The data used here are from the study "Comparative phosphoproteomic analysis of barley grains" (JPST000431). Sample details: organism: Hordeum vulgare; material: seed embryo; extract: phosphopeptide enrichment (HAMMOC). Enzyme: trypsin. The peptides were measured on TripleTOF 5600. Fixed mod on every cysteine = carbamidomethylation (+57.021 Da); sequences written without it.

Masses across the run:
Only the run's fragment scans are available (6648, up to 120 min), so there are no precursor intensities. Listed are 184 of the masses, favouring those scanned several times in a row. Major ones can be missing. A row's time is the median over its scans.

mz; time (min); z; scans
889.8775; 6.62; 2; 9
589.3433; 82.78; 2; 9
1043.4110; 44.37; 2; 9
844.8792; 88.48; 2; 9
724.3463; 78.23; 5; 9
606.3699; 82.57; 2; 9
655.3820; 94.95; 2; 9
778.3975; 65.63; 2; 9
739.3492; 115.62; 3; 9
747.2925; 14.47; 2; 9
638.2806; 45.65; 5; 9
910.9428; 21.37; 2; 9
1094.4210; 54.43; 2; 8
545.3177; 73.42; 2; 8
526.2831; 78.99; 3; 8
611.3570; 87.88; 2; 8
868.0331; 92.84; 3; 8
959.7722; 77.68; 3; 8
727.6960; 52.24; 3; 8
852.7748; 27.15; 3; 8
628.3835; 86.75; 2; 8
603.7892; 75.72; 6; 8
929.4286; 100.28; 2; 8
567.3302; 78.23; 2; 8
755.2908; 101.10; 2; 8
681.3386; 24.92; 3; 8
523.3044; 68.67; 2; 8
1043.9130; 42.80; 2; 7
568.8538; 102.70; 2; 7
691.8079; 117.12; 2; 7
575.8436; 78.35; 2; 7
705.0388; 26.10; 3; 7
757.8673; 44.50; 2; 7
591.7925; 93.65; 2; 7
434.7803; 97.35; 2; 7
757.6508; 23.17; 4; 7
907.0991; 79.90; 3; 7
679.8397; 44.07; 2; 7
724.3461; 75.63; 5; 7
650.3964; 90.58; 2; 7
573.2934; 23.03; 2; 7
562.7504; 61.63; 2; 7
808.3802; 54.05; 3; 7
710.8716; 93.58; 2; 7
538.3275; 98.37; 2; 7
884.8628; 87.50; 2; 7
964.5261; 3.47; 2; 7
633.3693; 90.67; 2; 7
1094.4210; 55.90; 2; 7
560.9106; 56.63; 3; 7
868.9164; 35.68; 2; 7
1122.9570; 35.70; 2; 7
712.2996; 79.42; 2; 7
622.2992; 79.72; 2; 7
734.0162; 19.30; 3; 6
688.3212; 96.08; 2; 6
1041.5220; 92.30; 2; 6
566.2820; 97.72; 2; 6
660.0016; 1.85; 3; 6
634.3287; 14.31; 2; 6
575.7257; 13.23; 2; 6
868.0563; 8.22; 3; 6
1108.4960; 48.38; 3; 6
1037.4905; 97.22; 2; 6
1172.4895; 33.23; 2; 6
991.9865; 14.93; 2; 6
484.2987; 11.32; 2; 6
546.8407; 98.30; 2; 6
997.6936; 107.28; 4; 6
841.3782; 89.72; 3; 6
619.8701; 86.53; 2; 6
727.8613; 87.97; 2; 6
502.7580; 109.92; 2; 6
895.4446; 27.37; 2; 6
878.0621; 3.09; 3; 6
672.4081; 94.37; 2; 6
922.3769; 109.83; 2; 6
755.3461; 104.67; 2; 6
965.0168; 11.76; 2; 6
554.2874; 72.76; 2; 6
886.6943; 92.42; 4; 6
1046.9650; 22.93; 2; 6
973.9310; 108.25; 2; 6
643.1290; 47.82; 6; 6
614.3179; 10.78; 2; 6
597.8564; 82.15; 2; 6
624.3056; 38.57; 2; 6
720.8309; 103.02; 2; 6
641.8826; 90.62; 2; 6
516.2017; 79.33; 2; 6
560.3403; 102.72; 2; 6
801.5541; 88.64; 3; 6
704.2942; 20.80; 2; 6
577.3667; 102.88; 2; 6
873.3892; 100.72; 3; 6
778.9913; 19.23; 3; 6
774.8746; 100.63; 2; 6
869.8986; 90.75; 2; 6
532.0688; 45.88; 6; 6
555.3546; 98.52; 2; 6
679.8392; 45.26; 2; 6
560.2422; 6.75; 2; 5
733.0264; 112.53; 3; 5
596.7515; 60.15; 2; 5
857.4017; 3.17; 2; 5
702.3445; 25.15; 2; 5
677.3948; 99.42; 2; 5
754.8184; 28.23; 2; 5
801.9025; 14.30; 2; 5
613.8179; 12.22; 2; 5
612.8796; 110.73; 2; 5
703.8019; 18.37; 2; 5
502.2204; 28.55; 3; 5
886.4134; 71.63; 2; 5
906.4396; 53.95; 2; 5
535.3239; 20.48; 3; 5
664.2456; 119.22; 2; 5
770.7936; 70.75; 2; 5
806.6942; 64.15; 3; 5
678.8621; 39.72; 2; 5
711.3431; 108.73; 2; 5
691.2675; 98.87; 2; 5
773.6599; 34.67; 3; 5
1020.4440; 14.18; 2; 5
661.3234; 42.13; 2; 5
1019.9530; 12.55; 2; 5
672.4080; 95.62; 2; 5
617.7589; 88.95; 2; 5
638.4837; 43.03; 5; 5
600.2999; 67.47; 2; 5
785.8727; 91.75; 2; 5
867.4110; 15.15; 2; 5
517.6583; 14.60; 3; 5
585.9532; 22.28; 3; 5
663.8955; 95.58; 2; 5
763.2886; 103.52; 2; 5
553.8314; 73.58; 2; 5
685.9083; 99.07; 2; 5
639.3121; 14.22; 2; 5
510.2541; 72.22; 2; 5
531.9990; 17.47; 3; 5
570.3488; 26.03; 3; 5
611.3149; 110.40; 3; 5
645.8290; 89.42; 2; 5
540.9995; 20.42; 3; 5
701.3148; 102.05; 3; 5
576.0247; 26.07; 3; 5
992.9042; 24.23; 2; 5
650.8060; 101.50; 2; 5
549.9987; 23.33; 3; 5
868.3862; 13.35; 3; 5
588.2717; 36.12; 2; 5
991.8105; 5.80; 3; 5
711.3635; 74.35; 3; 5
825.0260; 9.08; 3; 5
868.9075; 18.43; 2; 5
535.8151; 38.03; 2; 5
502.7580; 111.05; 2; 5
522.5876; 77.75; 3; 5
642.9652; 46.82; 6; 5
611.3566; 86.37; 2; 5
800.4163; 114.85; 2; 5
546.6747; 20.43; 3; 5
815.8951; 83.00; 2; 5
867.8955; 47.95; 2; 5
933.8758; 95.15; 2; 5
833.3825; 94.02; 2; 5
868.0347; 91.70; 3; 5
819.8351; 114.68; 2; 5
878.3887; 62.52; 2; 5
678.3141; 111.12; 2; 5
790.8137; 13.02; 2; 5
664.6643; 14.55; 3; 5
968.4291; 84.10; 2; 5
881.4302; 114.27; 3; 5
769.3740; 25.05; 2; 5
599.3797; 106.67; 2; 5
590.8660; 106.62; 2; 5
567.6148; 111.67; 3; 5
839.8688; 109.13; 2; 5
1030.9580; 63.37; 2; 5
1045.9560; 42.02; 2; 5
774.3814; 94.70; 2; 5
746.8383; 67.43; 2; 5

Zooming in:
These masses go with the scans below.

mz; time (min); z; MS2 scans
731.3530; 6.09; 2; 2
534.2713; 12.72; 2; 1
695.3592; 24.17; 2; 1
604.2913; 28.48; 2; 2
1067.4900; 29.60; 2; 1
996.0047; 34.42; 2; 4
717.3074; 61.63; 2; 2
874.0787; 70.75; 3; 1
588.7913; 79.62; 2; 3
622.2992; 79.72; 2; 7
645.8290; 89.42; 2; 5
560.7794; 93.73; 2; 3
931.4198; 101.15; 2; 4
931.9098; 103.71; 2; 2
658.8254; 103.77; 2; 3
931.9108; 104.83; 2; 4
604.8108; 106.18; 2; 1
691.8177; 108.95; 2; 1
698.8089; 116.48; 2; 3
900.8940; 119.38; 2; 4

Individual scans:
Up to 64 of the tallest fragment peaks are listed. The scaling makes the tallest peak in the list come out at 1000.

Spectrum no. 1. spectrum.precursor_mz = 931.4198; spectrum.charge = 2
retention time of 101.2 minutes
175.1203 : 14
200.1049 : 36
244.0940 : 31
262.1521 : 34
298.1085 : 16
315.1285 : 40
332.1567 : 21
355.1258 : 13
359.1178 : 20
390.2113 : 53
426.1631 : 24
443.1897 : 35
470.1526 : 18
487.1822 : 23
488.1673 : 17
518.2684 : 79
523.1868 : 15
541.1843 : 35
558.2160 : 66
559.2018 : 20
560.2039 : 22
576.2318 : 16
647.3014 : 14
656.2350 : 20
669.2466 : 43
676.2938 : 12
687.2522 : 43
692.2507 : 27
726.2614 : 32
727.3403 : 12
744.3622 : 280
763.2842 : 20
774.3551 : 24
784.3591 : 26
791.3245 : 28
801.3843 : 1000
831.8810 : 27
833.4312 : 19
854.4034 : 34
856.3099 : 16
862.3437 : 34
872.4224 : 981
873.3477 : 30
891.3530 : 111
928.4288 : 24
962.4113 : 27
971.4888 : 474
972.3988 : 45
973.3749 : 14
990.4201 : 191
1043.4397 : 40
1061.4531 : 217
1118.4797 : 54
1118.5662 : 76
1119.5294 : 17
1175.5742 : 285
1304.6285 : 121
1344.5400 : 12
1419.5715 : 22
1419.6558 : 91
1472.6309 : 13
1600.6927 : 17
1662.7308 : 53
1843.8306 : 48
Peptide candidates:
- AQDQDEGFVAGPEQQSR (99%)
Interpreted peaks: 801.3843 = y7+, 872.4224 = y8+, 971.4888 = y9+, 1175.5742 = y11+, 744.3622 = y6+, 1061.4531 = b10+, 990.4201 = b9+, 1304.6285 = y12+, 891.3530 = b8+, 1419.6558 = y13+, 518.2684 = y4+, 1118.5662 = y10+, 558.2160 = b5+, 1118.4797 = b11+, 390.2113 = y3+, 1662.7308 = y15+, 972.3988 = b9-H2O+, 669.2466 = b6-H2O+, 687.2522 = b6+, 1043.4397 = b10-H2O+, 315.1285 = b3+, 200.1049 = b2+, 443.1897 = b4+, 541.1843 = b5-NH3+, 262.1521 = y2+, 854.4034 = y8-H2O+, 726.2614 = b7-H2O+, 244.0940 = int(QD), 873.3477 = b8-H2O+, 831.8810 = y15++, 784.3591 = y7-NH3+, 774.3551 = y14++, 426.1631 = b4-NH3+, 487.1822 = int(QDQD), 359.1178 = int(DQD), 1600.6927 = b15+, 298.1085 = b3-NH3+, 973.3749 = b9-NH3+, 175.1203 = y1+, 647.3014 = y5+, 1472.6309 = b14+, 727.3403 = y6-NH3+

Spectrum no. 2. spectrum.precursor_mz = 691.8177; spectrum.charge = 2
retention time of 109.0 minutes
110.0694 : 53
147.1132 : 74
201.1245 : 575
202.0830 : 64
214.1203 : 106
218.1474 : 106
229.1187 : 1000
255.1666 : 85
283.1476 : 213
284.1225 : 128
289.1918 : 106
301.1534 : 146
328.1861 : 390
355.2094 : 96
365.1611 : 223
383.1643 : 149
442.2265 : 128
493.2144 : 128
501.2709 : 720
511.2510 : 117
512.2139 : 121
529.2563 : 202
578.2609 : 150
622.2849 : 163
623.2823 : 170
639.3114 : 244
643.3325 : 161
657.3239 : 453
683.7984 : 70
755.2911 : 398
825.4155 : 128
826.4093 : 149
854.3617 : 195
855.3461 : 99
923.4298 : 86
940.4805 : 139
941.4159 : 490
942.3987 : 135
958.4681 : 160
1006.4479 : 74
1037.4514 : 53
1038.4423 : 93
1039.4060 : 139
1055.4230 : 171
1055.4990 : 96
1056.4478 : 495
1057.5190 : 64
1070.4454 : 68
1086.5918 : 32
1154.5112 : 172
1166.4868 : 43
Peptide candidates:
- DLVNSVSS[+79.9663]PDAAK (80%)
- DLVNSVS[+79.9663]SPDAAK (10%)
Interpreted peaks (top candidate): 229.1187 = b2+, 501.2709 = y5+, 201.1245 = a2+, 941.4159 = y9+, 657.3239 = y7-H3PO4+, 755.2911 = y7+, 328.1861 = b3+, 529.2563 = b5+, 854.3617 = y8+, 1154.5112 = y11+, 1055.4230 = y10+, 442.2265 = b4+, 284.1225 = int(PDA), 511.2510 = b5-H2O+, 214.1203 = int(VN), 218.1474 = y2+, 289.1918 = y3+, 147.1132 = y1+, 202.0830 = int(NS)

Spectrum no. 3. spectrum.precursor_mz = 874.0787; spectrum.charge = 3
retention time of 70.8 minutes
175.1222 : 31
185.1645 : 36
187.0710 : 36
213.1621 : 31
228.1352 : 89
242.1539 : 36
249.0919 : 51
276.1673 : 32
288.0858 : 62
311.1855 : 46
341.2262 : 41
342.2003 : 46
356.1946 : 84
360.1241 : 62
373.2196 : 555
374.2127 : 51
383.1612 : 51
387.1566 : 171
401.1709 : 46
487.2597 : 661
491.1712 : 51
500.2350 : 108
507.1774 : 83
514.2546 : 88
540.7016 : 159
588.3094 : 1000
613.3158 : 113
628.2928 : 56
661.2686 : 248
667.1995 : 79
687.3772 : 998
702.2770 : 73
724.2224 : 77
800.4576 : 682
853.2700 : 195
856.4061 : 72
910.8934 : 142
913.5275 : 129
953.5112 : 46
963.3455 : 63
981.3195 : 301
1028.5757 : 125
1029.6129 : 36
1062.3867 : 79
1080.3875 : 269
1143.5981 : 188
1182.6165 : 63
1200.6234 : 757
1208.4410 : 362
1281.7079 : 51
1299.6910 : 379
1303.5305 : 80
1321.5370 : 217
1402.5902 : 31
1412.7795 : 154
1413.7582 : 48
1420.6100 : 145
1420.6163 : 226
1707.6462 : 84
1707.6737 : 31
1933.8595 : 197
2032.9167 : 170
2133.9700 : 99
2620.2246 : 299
Peptide candidates:
- M[+15.9949]TEECGEQVQIVGDDLLVTNPTR (99%)
Interpreted peaks: 588.3094 = y5+, 687.3772 = y6+, 1200.6234 = y11+, 800.4576 = y7+, 487.2597 = y4+, 373.2196 = y3+, 1299.6910 = y12+, 1208.4410 = b10+, 981.3195 = b8+, 2620.2246 = parent+, 1080.3875 = b9+, 1321.5370 = b11+, 1933.8595 = b17+, 853.2700 = b7+, 1143.5981 = y10+, 2032.9167 = b18+, 1412.7795 = y13+, 1420.6100 = b12+, 1028.5757 = y9+, 2133.9700 = b19+, 228.1352 = int(QV), 356.1946 = y3-NH3+, 507.1774 = b4+, 1303.5305 = b11-H2O+, 1062.3867 = b9-H2O+, 667.1995 = b5+, 724.2224 = b6+, 1182.6165 = y11-H2O+, 360.1241 = b3-H2O+, 249.0919 = b2+, 342.2003 = int(DLL), 187.0710 = int(GE), 276.1673 = y2+, 175.1222 = y1+, 1402.5902 = b12-H2O+, 1707.6737 = b15+

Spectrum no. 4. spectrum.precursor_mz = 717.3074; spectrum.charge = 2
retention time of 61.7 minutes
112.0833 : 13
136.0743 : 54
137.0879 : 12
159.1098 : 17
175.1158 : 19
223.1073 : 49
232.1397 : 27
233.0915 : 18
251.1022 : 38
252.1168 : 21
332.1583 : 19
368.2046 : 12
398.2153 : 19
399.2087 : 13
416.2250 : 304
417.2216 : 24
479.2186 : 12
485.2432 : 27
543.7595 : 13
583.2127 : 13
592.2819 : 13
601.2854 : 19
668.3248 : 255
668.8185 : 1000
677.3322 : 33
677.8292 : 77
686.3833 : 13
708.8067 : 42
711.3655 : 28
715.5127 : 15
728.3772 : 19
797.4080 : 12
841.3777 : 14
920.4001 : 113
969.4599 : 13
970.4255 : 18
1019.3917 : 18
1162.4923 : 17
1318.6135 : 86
Peptide candidates:
- YSVEESRS[+79.9663]PSGR (98%)
Interpreted peaks: 416.2250 = y4+, 668.3248 = parent-H3PO4++, 920.4001 = b8-H3PO4+, 136.0743 = imm Y, 223.1073 = a2+, 708.8067 = parent-NH3++, 251.1022 = b2+, 485.2432 = y5-H3PO4+, 232.1397 = y2+, 728.3772 = y7-H3PO4+, 332.1583 = b3-H2O+, 175.1158 = y1+, 398.2153 = y4-H2O+, 233.0915 = b2-H2O+, 583.2127 = y5+, 479.2186 = b4+

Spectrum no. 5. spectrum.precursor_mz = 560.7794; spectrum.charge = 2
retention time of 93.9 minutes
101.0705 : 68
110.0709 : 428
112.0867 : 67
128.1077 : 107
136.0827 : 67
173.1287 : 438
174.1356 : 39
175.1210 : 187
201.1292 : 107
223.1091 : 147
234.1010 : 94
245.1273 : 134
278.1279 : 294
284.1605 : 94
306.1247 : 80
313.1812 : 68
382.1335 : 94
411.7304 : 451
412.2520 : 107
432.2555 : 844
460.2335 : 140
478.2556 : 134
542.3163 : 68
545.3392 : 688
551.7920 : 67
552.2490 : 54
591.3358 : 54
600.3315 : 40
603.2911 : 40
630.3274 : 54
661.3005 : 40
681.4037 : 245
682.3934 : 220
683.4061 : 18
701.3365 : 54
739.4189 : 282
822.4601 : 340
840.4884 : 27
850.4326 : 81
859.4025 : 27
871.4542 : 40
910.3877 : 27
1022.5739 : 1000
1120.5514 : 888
Peptide candidates:
- TVT[+79.9663]GHLGISR (98%)
Interpreted peaks: 1120.5514 = parent+, 432.2555 = y4+, 545.3392 = y5+, 411.7304 = y8-H3PO4++, 173.1287 = a2+, 110.0709 = imm H, 822.4601 = y8-H3PO4+, 739.4189 = y7+, 682.3934 = y6+, 175.1210 = y1+, 245.1273 = y2-NH3+, 284.1605 = b3-H3PO4+, 382.1335 = b3+, 112.0867 = imm R-NH3, 859.4025 = b8+

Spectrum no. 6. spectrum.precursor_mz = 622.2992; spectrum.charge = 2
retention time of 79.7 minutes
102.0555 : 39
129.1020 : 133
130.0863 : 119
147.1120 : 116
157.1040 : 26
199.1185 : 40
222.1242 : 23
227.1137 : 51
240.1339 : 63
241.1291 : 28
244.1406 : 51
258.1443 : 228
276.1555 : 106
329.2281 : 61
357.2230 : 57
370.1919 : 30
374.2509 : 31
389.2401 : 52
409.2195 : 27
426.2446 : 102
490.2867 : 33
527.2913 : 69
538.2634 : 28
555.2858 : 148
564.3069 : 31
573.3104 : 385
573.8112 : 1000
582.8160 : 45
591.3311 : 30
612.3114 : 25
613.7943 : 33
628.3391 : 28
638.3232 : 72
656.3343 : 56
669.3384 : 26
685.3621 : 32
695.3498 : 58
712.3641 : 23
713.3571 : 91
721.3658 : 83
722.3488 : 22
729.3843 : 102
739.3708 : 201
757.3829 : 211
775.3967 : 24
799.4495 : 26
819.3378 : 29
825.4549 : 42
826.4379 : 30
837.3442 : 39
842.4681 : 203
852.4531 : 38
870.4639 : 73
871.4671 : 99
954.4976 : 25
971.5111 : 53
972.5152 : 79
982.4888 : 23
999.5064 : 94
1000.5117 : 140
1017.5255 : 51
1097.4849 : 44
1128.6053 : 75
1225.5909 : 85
Peptide candidates:
- RSIS[+79.9663]ETTLEK (98%)
Interpreted peaks: 573.3104 = parent-H3PO4++, 258.1443 = y2-H2O+, 757.3829 = b7-H3PO4+, 555.2858 = b5-H3PO4+, 129.1020 = y1-H2O+, 130.0863 = y1-NH3+, 147.1120 = y1+, 276.1555 = y2+, 426.2446 = b4-H3PO4+, 999.5064 = b9-H3PO4+, 870.4639 = b8-H3PO4+, 329.2281 = a3+, 357.2230 = b3+, 656.3343 = b6-H3PO4+, 389.2401 = y3+, 227.1137 = b2-NH3+, 244.1406 = b2+, 1097.4849 = b9+, 102.0555 = imm E, 837.3442 = b7-H2O+, 490.2867 = y4+, 613.7943 = parent-NH3++, 591.3311 = y5+

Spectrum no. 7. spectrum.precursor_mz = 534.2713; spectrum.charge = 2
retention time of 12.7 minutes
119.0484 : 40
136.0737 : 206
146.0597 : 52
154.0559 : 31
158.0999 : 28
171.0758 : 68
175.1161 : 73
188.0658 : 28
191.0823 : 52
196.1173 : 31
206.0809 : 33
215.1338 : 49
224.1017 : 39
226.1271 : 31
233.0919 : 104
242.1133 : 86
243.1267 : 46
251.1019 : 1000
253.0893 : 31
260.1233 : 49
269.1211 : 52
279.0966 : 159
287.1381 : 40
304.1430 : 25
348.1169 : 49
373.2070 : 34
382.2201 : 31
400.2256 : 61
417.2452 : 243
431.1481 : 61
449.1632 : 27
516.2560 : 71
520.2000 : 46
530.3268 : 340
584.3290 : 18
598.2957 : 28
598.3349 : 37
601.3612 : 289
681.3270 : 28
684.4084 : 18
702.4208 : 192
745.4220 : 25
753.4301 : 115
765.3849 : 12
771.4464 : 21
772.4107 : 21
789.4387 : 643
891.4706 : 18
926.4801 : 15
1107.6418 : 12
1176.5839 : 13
Peptide candidates:
- DYSTAILER (99%)
Interpreted peaks: 251.1019 = a2+, 789.4387 = y7+, 530.3268 = y4+, 601.3612 = y5+, 417.2452 = y3+, 136.0737 = imm Y, 702.4208 = y6+, 279.0966 = b2+, 242.1133 = int(STA-H2O), 175.1161 = y1+, 400.2256 = y3-NH3+, 348.1169 = b3-H2O+, 260.1233 = int(STA), 520.2000 = b5-H2O+, 287.1381 = y2-NH3+, 373.2070 = int(STAI), 449.1632 = b4-H2O+, 771.4464 = y7-H2O+, 772.4107 = y7-NH3+, 584.3290 = y5-NH3+, 684.4084 = y6-H2O+

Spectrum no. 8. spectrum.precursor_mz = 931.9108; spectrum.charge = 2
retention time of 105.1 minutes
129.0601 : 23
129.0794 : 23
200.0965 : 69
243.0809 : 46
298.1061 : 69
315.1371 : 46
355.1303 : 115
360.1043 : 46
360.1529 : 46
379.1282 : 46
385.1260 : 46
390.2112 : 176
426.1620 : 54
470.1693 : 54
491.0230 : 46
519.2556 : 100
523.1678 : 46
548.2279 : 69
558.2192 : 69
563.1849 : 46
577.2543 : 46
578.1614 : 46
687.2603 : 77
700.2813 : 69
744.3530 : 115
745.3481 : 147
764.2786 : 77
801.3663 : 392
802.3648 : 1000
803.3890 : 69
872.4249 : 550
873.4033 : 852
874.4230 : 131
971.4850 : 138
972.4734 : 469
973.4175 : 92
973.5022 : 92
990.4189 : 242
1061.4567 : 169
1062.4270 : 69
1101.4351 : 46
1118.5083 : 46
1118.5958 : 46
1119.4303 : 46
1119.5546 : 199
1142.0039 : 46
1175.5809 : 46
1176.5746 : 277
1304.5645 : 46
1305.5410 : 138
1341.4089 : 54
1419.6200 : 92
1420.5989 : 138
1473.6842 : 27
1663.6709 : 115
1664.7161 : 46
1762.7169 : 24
Relative to scan 1, the neutral mass is about 0.98 Da heavier. Recurring here: that scan's b5+, b6+, b9+, b10+ and y3+. Moved by the same mass: that scan's y4+ to 519.2556, y6+ to 745.3481, y7+ to 802.3648, y8+ to 873.4033, y9+ to 972.4734.
Peptide candidates:
- AQDQDEGFVAGPEQ[+0.9840]QSR (95%)
Interpreted peaks: 802.3648 = y7+, 873.4033 = y8+, 972.4734 = y9+, 1176.5746 = y11+, 990.4189 = b9+, 1119.5546 = y10+, 390.2112 = y3+, 1061.4567 = b10+, 745.3481 = y6+, 519.2556 = y4+, 687.2603 = b6+, 298.1061 = b3-NH3+, 558.2192 = b5+, 426.1620 = b4-NH3+, 1101.4351 = b11-NH3+

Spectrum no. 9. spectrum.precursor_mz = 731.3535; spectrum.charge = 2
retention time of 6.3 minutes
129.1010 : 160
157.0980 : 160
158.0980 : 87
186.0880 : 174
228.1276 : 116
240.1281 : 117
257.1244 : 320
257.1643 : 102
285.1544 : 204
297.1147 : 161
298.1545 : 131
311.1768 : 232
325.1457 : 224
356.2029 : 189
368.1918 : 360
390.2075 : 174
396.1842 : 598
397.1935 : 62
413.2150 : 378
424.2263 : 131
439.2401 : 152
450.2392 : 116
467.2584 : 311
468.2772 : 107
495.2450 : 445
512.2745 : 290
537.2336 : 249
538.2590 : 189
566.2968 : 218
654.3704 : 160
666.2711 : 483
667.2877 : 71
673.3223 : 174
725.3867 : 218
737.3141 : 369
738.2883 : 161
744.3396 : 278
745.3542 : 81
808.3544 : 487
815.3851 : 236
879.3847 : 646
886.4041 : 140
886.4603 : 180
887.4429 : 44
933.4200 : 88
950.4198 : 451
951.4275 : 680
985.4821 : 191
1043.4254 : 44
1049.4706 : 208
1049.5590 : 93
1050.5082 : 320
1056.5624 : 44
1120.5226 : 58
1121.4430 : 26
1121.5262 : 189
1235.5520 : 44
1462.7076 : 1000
Peptide candidates:
- GVANAVAAAAEM[+15.9949]NEK (99%)
Interpreted peaks: 879.3847 = y8+, 396.1842 = b5-NH3+, 808.3544 = y7+, 666.2711 = y5+, 950.4198 = y9+, 413.2150 = b5+, 737.3141 = y6+, 257.1244 = int(ANA), 512.2745 = b6+, 537.2336 = y4+, 815.3851 = y8-CH4SO+, 325.1457 = b4-NH3+, 725.3867 = b9+, 566.2968 = b7-NH3+, 285.1544 = int(VAN), 129.1010 = a2+, 157.0980 = b2+, 1120.5226 = y11+

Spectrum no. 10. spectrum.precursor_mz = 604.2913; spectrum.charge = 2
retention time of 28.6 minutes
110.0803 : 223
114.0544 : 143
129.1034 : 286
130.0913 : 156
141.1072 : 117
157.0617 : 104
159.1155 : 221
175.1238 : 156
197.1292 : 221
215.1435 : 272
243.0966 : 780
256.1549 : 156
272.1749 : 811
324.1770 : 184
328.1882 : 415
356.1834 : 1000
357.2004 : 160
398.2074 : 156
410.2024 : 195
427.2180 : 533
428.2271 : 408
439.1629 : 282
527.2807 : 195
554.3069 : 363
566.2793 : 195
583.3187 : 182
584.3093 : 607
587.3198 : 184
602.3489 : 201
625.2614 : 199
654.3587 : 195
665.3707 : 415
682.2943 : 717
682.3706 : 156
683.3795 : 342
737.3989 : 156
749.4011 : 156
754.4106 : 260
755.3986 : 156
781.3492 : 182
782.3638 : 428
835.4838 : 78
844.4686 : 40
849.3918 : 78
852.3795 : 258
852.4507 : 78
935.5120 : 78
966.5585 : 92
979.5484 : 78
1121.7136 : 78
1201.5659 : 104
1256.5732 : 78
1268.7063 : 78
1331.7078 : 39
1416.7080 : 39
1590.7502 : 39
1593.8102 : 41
Peptide candidates:
- [+42.0106]-AEIAVGVSS[+79.9663]PR (95%)
Interpreted peaks: 356.1834 = b3+, 272.1749 = y2+, 243.0966 = b2+, 682.2943 = y6+, 584.3093 = y6-H3PO4+, 427.2180 = b4+, 328.1882 = a3+, 428.2271 = y4-H3PO4+, 683.3795 = y7-H3PO4+, 439.1629 = y3+, 754.4106 = y8-H3PO4+, 625.2614 = y5+, 583.3187 = b6+, 781.3492 = y7+, 682.3706 = b7+, 114.0544 = b1+

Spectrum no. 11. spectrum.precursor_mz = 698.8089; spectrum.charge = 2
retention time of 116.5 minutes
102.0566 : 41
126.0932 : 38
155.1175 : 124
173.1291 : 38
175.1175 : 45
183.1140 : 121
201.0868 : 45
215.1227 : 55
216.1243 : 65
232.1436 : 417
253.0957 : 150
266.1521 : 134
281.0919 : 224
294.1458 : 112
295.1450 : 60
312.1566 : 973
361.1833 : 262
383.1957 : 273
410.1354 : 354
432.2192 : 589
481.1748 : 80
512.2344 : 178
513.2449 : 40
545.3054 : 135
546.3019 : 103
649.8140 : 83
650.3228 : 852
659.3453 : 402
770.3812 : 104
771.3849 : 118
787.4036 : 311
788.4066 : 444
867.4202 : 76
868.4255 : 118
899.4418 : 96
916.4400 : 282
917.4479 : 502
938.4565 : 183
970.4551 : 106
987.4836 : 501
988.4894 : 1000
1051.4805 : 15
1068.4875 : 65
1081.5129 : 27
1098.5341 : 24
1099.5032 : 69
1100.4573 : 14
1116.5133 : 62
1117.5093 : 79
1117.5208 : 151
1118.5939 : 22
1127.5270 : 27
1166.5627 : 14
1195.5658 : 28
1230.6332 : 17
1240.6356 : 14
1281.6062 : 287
Peptide candidates:
- S[+79.9663]LEAQENLAEGR (60%)
- S[+79.9663]LEAEQNLAEGR (40%)
Interpreted peaks (top candidate): 312.1566 = b3-H3PO4+, 432.2192 = y4+, 987.4836 = y9+, 232.1436 = y2+, 659.3453 = y6+, 410.1354 = b3+, 916.4400 = y8+, 383.1957 = b4-H3PO4+, 361.1833 = y3+, 281.0919 = b2+, 938.4565 = b9-H3PO4+, 253.0957 = a2+, 545.3054 = y5+, 183.1140 = b2-H3PO4+, 970.4551 = y9-NH3+, 770.3812 = y7-H2O+, 649.8140 = parent-H3PO4++, 481.1748 = b4+, 1117.5093 = y10+ 13C, 867.4202 = b8-H3PO4+, 1099.5032 = y10-NH3+, 1116.5133 = y10+, 175.1175 = y1+, 201.0868 = int(EA), 1098.5341 = y10-H2O+

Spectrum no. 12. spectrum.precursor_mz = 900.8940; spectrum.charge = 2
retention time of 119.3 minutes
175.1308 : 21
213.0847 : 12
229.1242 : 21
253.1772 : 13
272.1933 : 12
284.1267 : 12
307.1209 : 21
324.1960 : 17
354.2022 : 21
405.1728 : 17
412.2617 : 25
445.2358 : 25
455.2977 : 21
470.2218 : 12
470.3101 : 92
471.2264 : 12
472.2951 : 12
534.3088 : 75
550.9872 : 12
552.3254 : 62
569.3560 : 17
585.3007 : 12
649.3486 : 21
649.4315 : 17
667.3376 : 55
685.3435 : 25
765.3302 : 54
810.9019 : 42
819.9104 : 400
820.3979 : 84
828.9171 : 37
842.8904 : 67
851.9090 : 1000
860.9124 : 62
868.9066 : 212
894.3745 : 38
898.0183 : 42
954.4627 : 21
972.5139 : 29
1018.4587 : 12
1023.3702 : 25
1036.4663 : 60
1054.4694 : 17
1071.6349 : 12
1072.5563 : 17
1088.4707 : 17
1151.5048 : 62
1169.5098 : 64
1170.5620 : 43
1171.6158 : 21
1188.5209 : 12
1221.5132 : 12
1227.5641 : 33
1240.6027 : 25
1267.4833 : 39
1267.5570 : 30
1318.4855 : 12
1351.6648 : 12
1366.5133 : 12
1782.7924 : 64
Peptide candidates:
- AALRAS[+79.9663]DEEEDVM[+15.9949]LR (99%)
Interpreted peaks: 851.9090 = parent-H3PO4++, 470.3101 = y4-CH4SO+, 534.3088 = y4+, 1169.5098 = b11-H3PO4+, 552.3254 = b6-H3PO4+, 1151.5048 = y9+, 1036.4663 = y8+, 765.3302 = b7+, 1267.4833 = b11+, 894.3745 = b8+, 412.2617 = b4+, 1054.4694 = b10-H3PO4+, 1018.4587 = y8-H2O+, 1318.4855 = y10+

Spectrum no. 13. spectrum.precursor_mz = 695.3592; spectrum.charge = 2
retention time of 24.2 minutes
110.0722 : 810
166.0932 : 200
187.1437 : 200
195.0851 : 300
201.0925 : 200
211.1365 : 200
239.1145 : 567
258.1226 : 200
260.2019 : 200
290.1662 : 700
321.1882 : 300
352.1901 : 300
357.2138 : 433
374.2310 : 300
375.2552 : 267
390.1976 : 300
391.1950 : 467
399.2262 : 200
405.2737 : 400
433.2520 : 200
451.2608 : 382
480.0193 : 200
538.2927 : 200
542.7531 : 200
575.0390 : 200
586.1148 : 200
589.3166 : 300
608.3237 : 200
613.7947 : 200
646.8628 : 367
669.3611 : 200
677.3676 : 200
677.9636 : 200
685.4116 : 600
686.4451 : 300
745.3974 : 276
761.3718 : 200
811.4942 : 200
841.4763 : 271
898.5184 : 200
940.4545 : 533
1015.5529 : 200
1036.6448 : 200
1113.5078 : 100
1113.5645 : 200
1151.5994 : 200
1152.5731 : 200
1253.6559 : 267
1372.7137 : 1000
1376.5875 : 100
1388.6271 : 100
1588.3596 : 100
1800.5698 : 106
Peptide candidates:
- HTLVSS[+79.9663]PLTNLK (85%)
Interpreted peaks: 110.0722 = imm H, 685.4116 = y6+, 239.1145 = b2+, 357.2138 = y3-NH3+, 451.2608 = b4+, 352.1901 = b3+, 374.2310 = y3+, 841.4763 = y8-H3PO4+, 260.2019 = y2+, 433.2520 = b4-H2O+, 538.2927 = b5+, 613.7947 = b11-NH3++, 1151.5994 = y10+, 1113.5078 = b10-NH3+

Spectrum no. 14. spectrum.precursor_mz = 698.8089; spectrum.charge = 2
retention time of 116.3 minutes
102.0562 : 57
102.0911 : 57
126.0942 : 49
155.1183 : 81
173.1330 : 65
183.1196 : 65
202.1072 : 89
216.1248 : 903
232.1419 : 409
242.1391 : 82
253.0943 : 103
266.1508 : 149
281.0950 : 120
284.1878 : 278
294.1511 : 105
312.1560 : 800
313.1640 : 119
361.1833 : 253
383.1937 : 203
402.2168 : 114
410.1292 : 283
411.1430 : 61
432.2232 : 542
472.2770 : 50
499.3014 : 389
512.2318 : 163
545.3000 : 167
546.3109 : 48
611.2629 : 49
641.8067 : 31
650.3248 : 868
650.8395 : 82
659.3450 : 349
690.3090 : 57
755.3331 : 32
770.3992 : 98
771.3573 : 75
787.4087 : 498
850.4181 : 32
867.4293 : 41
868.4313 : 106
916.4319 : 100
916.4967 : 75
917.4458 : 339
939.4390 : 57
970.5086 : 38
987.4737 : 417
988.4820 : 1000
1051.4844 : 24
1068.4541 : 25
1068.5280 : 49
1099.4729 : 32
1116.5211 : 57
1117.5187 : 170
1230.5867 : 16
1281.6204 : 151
Peptide candidates:
- S[+79.9663]LEAQENLAEGR (90%)
- S[+79.9663]LEAEQNLAEGR (5%)
Interpreted peaks (top candidate): 312.1560 = b3-H3PO4+, 432.2232 = y4+, 987.4737 = y9+, 232.1419 = y2+, 659.3450 = y6+, 410.1292 = b3+, 361.1833 = y3+, 383.1937 = b4-H3PO4+, 545.3000 = y5+, 281.0950 = b2+, 253.0943 = a2+, 916.4319 = y8+, 771.3573 = y7-NH3+, 1116.5211 = y10+, 690.3090 = parent-NH3++, 867.4293 = b8-H3PO4+

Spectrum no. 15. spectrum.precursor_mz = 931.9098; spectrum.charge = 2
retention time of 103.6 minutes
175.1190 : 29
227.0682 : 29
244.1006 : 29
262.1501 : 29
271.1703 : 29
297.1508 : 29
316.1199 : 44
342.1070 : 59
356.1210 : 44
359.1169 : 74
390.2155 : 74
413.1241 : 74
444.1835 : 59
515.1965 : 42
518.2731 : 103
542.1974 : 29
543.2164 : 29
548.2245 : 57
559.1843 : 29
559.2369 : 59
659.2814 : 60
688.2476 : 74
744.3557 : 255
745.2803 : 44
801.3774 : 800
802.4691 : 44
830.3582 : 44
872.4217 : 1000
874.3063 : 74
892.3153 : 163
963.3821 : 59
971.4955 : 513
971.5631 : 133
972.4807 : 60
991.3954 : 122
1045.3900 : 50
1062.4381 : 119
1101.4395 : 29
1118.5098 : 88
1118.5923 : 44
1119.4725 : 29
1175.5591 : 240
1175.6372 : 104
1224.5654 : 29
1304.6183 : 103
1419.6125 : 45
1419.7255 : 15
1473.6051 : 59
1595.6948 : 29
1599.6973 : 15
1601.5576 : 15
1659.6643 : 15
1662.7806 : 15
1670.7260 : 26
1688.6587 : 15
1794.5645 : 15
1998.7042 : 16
Against scan 1, the neutral mass is about 0.98 Da heavier. Shared peaks include scan 1's y3+, y4+, y6+, y7+, y8+, y9+, y11+ and y12+. Moved by the same mass: scan 1's b6+ to 688.2476, b8+ to 892.3153, b9+ to 991.3954, b10+ to 1062.4381, b11+ to 1119.4725.
Peptide candidates:
- AQ[+0.9840]DQDEGFVAGPEQQSR (95%)
Interpreted peaks: 872.4217 = y8+, 801.3774 = y7+, 971.4955 = y9+, 744.3557 = y6+, 1175.5591 = y11+, 892.3153 = b8+, 991.3954 = b9+, 1062.4381 = b10+, 518.2731 = y4+, 1304.6183 = y12+, 359.1169 = int(DQD), 390.2155 = y3+, 688.2476 = b6+, 874.3063 = b8-H2O+, 1473.6051 = b14+, 1045.3900 = b10-NH3+, 316.1199 = b3+, 175.1190 = y1+, 262.1501 = y2+, 1101.4395 = b11-H2O+, 1119.4725 = b11+, 1670.7260 = b16-H2O+

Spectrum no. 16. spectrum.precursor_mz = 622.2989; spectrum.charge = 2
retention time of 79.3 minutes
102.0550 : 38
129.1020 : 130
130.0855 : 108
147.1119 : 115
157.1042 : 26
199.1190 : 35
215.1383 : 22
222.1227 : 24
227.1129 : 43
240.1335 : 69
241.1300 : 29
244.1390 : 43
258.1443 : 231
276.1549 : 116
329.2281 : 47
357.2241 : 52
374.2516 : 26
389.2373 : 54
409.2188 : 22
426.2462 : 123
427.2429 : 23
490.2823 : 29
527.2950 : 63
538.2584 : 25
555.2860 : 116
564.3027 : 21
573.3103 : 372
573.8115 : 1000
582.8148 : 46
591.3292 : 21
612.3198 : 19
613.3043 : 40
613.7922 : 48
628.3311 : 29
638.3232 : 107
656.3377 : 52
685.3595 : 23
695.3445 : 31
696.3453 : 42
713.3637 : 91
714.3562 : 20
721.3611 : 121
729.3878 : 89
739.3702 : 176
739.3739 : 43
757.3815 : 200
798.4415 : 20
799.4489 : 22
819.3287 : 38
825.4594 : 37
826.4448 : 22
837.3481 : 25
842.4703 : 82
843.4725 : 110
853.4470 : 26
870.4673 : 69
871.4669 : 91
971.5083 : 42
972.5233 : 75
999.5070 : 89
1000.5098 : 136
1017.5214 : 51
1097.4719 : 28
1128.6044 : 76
The same precursor as scan 6 and at about the same time. The peaks in common include that scan's b2+, b3+, b9+, y1+, y2+, y3+, y4+ and y5+.
Peptide candidates:
- RSIS[+79.9663]ETTLEK (99%)
Interpreted peaks: 573.3103 = parent-H3PO4++, 258.1443 = y2-H2O+, 757.3815 = b7-H3PO4+, 129.1020 = y1-H2O+, 426.2462 = b4-H3PO4+, 555.2860 = b5-H3PO4+, 276.1549 = y2+, 147.1119 = y1+, 130.0855 = y1-NH3+, 999.5070 = b9-H3PO4+, 870.4673 = b8-H3PO4+, 389.2373 = y3+, 357.2241 = b3+, 656.3377 = b6-H3PO4+, 613.7922 = parent-NH3++, 329.2281 = a3+, 227.1129 = b2-NH3+, 244.1390 = b2+, 613.3043 = parent-H2O++, 102.0550 = imm E, 490.2823 = y4+, 1097.4719 = b9+, 837.3481 = b7-H2O+, 591.3292 = y5+

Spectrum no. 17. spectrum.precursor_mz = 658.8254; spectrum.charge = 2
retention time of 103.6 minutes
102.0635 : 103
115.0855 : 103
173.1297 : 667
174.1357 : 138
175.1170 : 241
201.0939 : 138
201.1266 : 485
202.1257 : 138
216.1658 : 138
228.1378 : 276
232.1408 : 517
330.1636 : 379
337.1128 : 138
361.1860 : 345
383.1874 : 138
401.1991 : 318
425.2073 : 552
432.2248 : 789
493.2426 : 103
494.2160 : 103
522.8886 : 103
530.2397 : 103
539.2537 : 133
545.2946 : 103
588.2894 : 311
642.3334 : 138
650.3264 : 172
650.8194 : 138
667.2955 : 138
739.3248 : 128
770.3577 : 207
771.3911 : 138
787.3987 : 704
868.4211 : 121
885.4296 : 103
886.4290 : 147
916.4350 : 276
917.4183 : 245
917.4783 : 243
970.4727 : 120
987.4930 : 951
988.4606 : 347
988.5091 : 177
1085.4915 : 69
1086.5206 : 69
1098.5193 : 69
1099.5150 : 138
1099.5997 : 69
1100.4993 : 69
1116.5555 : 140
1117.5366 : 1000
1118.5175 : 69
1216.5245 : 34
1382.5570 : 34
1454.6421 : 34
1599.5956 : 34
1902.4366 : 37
Peptide candidates:
- SLEAEQNLAEGR (40%)
- SLEAQENLAEGR (35%)
Interpreted peaks (top candidate): 987.4930 = y9+, 432.2248 = y4+, 787.3987 = y7+, 173.1297 = a2+, 232.1408 = y2+, 201.1266 = b2+, 330.1636 = b3+, 361.1860 = y3+, 401.1991 = b4+, 916.4350 = y8+, 175.1170 = y1+, 770.3577 = y7-NH3+, 383.1874 = b4-H2O+, 642.3334 = y6-NH3+, 1099.5150 = y10-NH3+, 868.4211 = b8-NH3+, 970.4727 = y9-NH3+, 530.2397 = b5+, 545.2946 = y5+, 885.4296 = b8+, 1085.4915 = b10+, 1098.5193 = y10-H2O+

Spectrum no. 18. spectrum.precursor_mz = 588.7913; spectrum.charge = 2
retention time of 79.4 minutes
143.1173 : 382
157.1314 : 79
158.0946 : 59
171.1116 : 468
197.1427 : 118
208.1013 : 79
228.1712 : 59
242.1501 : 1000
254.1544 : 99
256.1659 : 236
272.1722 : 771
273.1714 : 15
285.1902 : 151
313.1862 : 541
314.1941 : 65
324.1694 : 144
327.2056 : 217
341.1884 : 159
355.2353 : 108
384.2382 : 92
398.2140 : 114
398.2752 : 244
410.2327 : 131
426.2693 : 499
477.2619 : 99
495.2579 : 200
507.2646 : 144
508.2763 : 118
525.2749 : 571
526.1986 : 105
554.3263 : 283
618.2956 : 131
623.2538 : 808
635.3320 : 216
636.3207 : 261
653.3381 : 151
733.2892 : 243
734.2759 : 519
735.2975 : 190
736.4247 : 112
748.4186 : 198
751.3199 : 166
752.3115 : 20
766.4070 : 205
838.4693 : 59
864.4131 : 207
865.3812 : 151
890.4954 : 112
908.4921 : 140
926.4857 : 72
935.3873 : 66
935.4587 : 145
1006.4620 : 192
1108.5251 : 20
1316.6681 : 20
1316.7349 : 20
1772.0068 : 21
Peptide candidates:
- AVAAIQPSS[+79.9663]PR (98%)
Interpreted peaks: 242.1501 = b3+, 623.2538 = y5+, 272.1722 = y2+, 525.2749 = y5-H3PO4+, 313.1862 = b4+, 734.2759 = y6-NH3+, 426.2693 = b5+, 171.1116 = b2+, 143.1173 = a2+, 554.3263 = b6+, 398.2752 = a5+, 733.2892 = y6-H2O+, 256.1659 = int(AAI), 864.4131 = y7+, 766.4070 = y7-H3PO4+, 1006.4620 = y9+, 751.3199 = y6+, 341.1884 = y3-H3PO4+, 285.1902 = a4+, 653.3381 = y6-H3PO4+, 908.4921 = y9-H3PO4+, 355.2353 = int(VAAI), 526.1986 = y4+, 158.0946 = y1-NH3+

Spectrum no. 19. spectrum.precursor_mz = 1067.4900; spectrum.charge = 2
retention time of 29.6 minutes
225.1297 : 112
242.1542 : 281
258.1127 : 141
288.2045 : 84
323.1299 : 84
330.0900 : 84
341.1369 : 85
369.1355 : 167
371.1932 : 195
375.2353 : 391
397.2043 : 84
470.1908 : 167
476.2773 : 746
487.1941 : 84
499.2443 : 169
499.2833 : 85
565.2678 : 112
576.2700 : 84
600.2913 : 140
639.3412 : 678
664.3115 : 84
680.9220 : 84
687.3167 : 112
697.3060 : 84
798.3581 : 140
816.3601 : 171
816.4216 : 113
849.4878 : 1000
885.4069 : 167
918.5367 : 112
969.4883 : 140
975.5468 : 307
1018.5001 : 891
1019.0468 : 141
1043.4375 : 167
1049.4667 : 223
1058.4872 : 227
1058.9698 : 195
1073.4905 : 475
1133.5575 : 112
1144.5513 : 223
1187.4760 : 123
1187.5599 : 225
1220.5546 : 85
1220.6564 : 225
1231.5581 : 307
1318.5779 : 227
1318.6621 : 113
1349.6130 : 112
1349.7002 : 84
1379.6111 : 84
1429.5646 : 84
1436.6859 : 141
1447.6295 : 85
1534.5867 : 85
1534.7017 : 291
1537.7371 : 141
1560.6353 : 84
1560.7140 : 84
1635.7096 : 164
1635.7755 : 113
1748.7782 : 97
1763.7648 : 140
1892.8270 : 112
Peptide candidates:
- LQEGATSESSAGS[+79.9663]PLYTSLR (98%)
Interpreted peaks: 849.4878 = y7+, 1018.5001 = parent-H3PO4++, 476.2773 = y4+, 639.3412 = y5+, 1073.4905 = y9+, 375.2353 = y3+, 1231.5581 = y11+, 1534.7017 = y14+, 242.1542 = b2+, 1058.4872 = parent-H2O++, 1318.5779 = y12+, 1144.5513 = y10+, 371.1932 = b3+, 1058.9698 = parent-NH3++, 816.3601 = b8+, 499.2443 = b5+, 885.4069 = b9-H2O+, 1043.4375 = b11-H2O+, 1635.7096 = y15+, 1436.6859 = y14-H3PO4+, 1537.7371 = y15-H3PO4+, 600.2913 = b6+, 798.3581 = b8-H2O+, 1763.7648 = y17+, 687.3167 = b7+, 1892.8270 = y18+, 1748.7782 = b18-H3PO4+, 1447.6295 = y13+, 288.2045 = y2+, 1560.7140 = b16-H3PO4+

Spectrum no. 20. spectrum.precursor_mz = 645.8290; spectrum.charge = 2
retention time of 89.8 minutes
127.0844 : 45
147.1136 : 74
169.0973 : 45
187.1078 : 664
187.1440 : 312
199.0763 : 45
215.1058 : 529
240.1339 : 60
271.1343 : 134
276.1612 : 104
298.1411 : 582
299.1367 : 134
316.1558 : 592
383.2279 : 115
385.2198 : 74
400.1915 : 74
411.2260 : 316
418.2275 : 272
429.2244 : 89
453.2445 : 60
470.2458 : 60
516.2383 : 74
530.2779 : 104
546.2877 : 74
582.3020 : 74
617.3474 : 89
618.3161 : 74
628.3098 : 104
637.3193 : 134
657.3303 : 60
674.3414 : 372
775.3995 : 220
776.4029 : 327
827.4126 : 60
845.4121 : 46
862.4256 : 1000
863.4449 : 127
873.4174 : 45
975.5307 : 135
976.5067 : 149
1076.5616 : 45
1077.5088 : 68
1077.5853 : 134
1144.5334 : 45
Peptide candidates:
- DVTLSTGAQAAQ[+0.9840]K (95%)
Interpreted peaks: 862.4256 = y9+, 187.1078 = a2+, 316.1558 = b3+, 298.1411 = b3-H2O+, 215.1058 = b2+, 674.3414 = b7+, 411.2260 = b4-H2O+, 418.2275 = y4+, 775.3995 = y8+, 637.3193 = parent-NH3++, 530.2779 = y11-NH3++, 147.1136 = y1+, 546.2877 = y5+, 657.3303 = y7-NH3+, 845.4121 = y9-NH3+, 873.4174 = b9+, 1076.5616 = y11+, 1144.5334 = b12+

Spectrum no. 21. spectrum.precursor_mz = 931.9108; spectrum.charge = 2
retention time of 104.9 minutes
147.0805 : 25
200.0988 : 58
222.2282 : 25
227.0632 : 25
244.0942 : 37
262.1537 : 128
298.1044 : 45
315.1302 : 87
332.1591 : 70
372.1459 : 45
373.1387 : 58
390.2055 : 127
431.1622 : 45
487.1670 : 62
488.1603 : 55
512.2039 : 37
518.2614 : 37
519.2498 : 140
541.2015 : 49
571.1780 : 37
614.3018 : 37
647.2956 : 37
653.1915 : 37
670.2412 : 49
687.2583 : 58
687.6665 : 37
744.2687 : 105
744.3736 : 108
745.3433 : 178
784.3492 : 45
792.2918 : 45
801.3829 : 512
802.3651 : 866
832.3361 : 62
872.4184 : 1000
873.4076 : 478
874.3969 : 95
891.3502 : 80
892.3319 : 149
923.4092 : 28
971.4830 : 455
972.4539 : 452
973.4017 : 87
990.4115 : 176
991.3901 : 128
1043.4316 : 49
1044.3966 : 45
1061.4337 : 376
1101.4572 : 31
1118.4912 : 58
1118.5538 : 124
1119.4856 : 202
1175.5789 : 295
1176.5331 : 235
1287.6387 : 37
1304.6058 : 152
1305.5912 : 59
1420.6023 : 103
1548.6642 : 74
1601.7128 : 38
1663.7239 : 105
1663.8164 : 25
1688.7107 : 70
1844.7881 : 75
The same precursor as scan 15. A modification may sit on another residue here, which would move the fragments between the two sites. Shared peaks include scan 15's y3+, y4+, y6+, y7+, y8+, y9+, y11+ and y12+.
Peptide candidates:
- AQDQ[+0.9840]DEGFVAGPEQQSR (85%)
- AQDQDEGFVAGPEQQSR selected as M+1 (10%)
Interpreted peaks (top candidate): 872.4184 = y8+, 801.3829 = y7+, 971.4830 = y9+, 1175.5789 = y11+, 1304.6058 = y12+, 892.3319 = b8+, 991.3901 = b9+, 262.1537 = y2+, 390.2055 = y3+, 1118.5538 = y10+, 744.3736 = y6+, 1663.7239 = y15+, 973.4017 = b9-H2O+, 315.1302 = b3+, 1548.6642 = y14+, 1688.7107 = b16+, 488.1603 = int(QDQ[+0.9840]D), 670.2412 = b6-H2O+, 298.1044 = b3-NH3+, 784.3492 = y7-NH3+, 244.0942 = int(QD), 518.2614 = y4+, 1101.4572 = b11-H2O+, 923.4092 = parent-NH3++

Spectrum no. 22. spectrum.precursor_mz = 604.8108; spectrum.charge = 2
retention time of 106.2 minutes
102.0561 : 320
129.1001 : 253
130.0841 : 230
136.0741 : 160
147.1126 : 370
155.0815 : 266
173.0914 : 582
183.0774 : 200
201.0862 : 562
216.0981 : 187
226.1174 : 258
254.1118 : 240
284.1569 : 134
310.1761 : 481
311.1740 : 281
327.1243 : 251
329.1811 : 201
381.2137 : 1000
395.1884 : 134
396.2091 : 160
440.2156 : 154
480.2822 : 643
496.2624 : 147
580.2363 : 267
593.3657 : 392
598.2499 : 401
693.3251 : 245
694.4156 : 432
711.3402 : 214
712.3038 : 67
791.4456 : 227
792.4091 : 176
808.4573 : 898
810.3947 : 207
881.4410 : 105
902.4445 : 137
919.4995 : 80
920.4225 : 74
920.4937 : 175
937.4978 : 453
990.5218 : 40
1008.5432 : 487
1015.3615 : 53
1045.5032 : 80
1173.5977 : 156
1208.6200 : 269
Peptide candidates:
- EAAENTLVAYK (99%)
Interpreted peaks: 381.2137 = y3+, 808.4573 = y7+, 480.2822 = y4+, 173.0914 = a2+, 201.0862 = b2+, 1008.5432 = y9+, 310.1761 = y2+, 937.4978 = y8+, 694.4156 = y6+, 598.2499 = b6-H2O+, 593.3657 = y5+, 147.1126 = y1+, 102.0561 = a1+, 311.1740 = int(NTL-H2O), 1208.6200 = parent+, 254.1118 = b3-H2O+, 130.0841 = y1-NH3+, 810.3947 = b8-H2O+, 329.1811 = int(NTL), 183.0774 = b2-H2O+, 216.0981 = int(NT), 136.0741 = imm Y, 496.2624 = y9-NH3++, 881.4410 = b9-H2O+, 990.5218 = y9-H2O+

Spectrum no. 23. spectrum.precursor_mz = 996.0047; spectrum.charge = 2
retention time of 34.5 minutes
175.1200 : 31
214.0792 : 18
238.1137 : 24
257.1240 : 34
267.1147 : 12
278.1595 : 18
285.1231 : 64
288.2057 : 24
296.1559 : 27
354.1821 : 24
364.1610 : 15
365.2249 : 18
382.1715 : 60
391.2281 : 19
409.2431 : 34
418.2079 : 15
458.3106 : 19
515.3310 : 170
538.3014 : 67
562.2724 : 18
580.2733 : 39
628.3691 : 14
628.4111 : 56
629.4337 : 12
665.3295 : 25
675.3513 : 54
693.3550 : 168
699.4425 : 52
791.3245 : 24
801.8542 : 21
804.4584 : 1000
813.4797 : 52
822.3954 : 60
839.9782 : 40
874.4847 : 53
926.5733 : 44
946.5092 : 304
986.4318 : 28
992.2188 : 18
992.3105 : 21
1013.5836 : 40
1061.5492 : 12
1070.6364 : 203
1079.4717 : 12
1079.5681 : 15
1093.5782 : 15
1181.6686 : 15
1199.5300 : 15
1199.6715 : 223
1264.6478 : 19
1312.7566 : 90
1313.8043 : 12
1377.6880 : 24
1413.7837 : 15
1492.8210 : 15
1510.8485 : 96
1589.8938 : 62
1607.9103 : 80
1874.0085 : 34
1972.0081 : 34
Peptide candidates: none found

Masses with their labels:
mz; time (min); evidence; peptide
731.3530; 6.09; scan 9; GVANAVAAAAEM[+15.9949]NEK
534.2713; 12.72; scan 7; DYSTAILER
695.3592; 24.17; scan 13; HTLVSS[+79.9663]PLTNLK
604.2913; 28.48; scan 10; [+42.0106]-AEIAVGVSS[+79.9663]PR
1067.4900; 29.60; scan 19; LQEGATSESSAGS[+79.9663]PLYTSLR
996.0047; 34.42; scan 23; unassigned
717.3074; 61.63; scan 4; YSVEESRS[+79.9663]PSGR
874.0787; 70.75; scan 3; M[+15.9949]TEECGEQVQIVGDDLLVTNPTR
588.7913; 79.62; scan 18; AVAAIQPSS[+79.9663]PR
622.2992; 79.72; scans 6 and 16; RSIS[+79.9663]ETTLEK
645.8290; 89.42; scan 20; DVTLSTGAQAAQ[+0.9840]K
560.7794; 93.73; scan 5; TVT[+79.9663]GHLGISR
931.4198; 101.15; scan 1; AQDQDEGFVAGPEQQSR
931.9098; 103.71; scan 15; AQ[+0.9840]DQDEGFVAGPEQQSR
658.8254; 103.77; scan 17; SLEAEQNLAEGR (only a guess)
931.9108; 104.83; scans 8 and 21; AQDQDEGFVAGPEQ[+0.9840]QSR
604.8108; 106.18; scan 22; EAAENTLVAYK
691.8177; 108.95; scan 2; DLVNSVSS[+79.9663]PDAAK (site uncertain)
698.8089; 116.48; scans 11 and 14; S[+79.9663]LEAQENLAEGR
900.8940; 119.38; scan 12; AALRAS[+79.9663]DEEEDVM[+15.9949]LR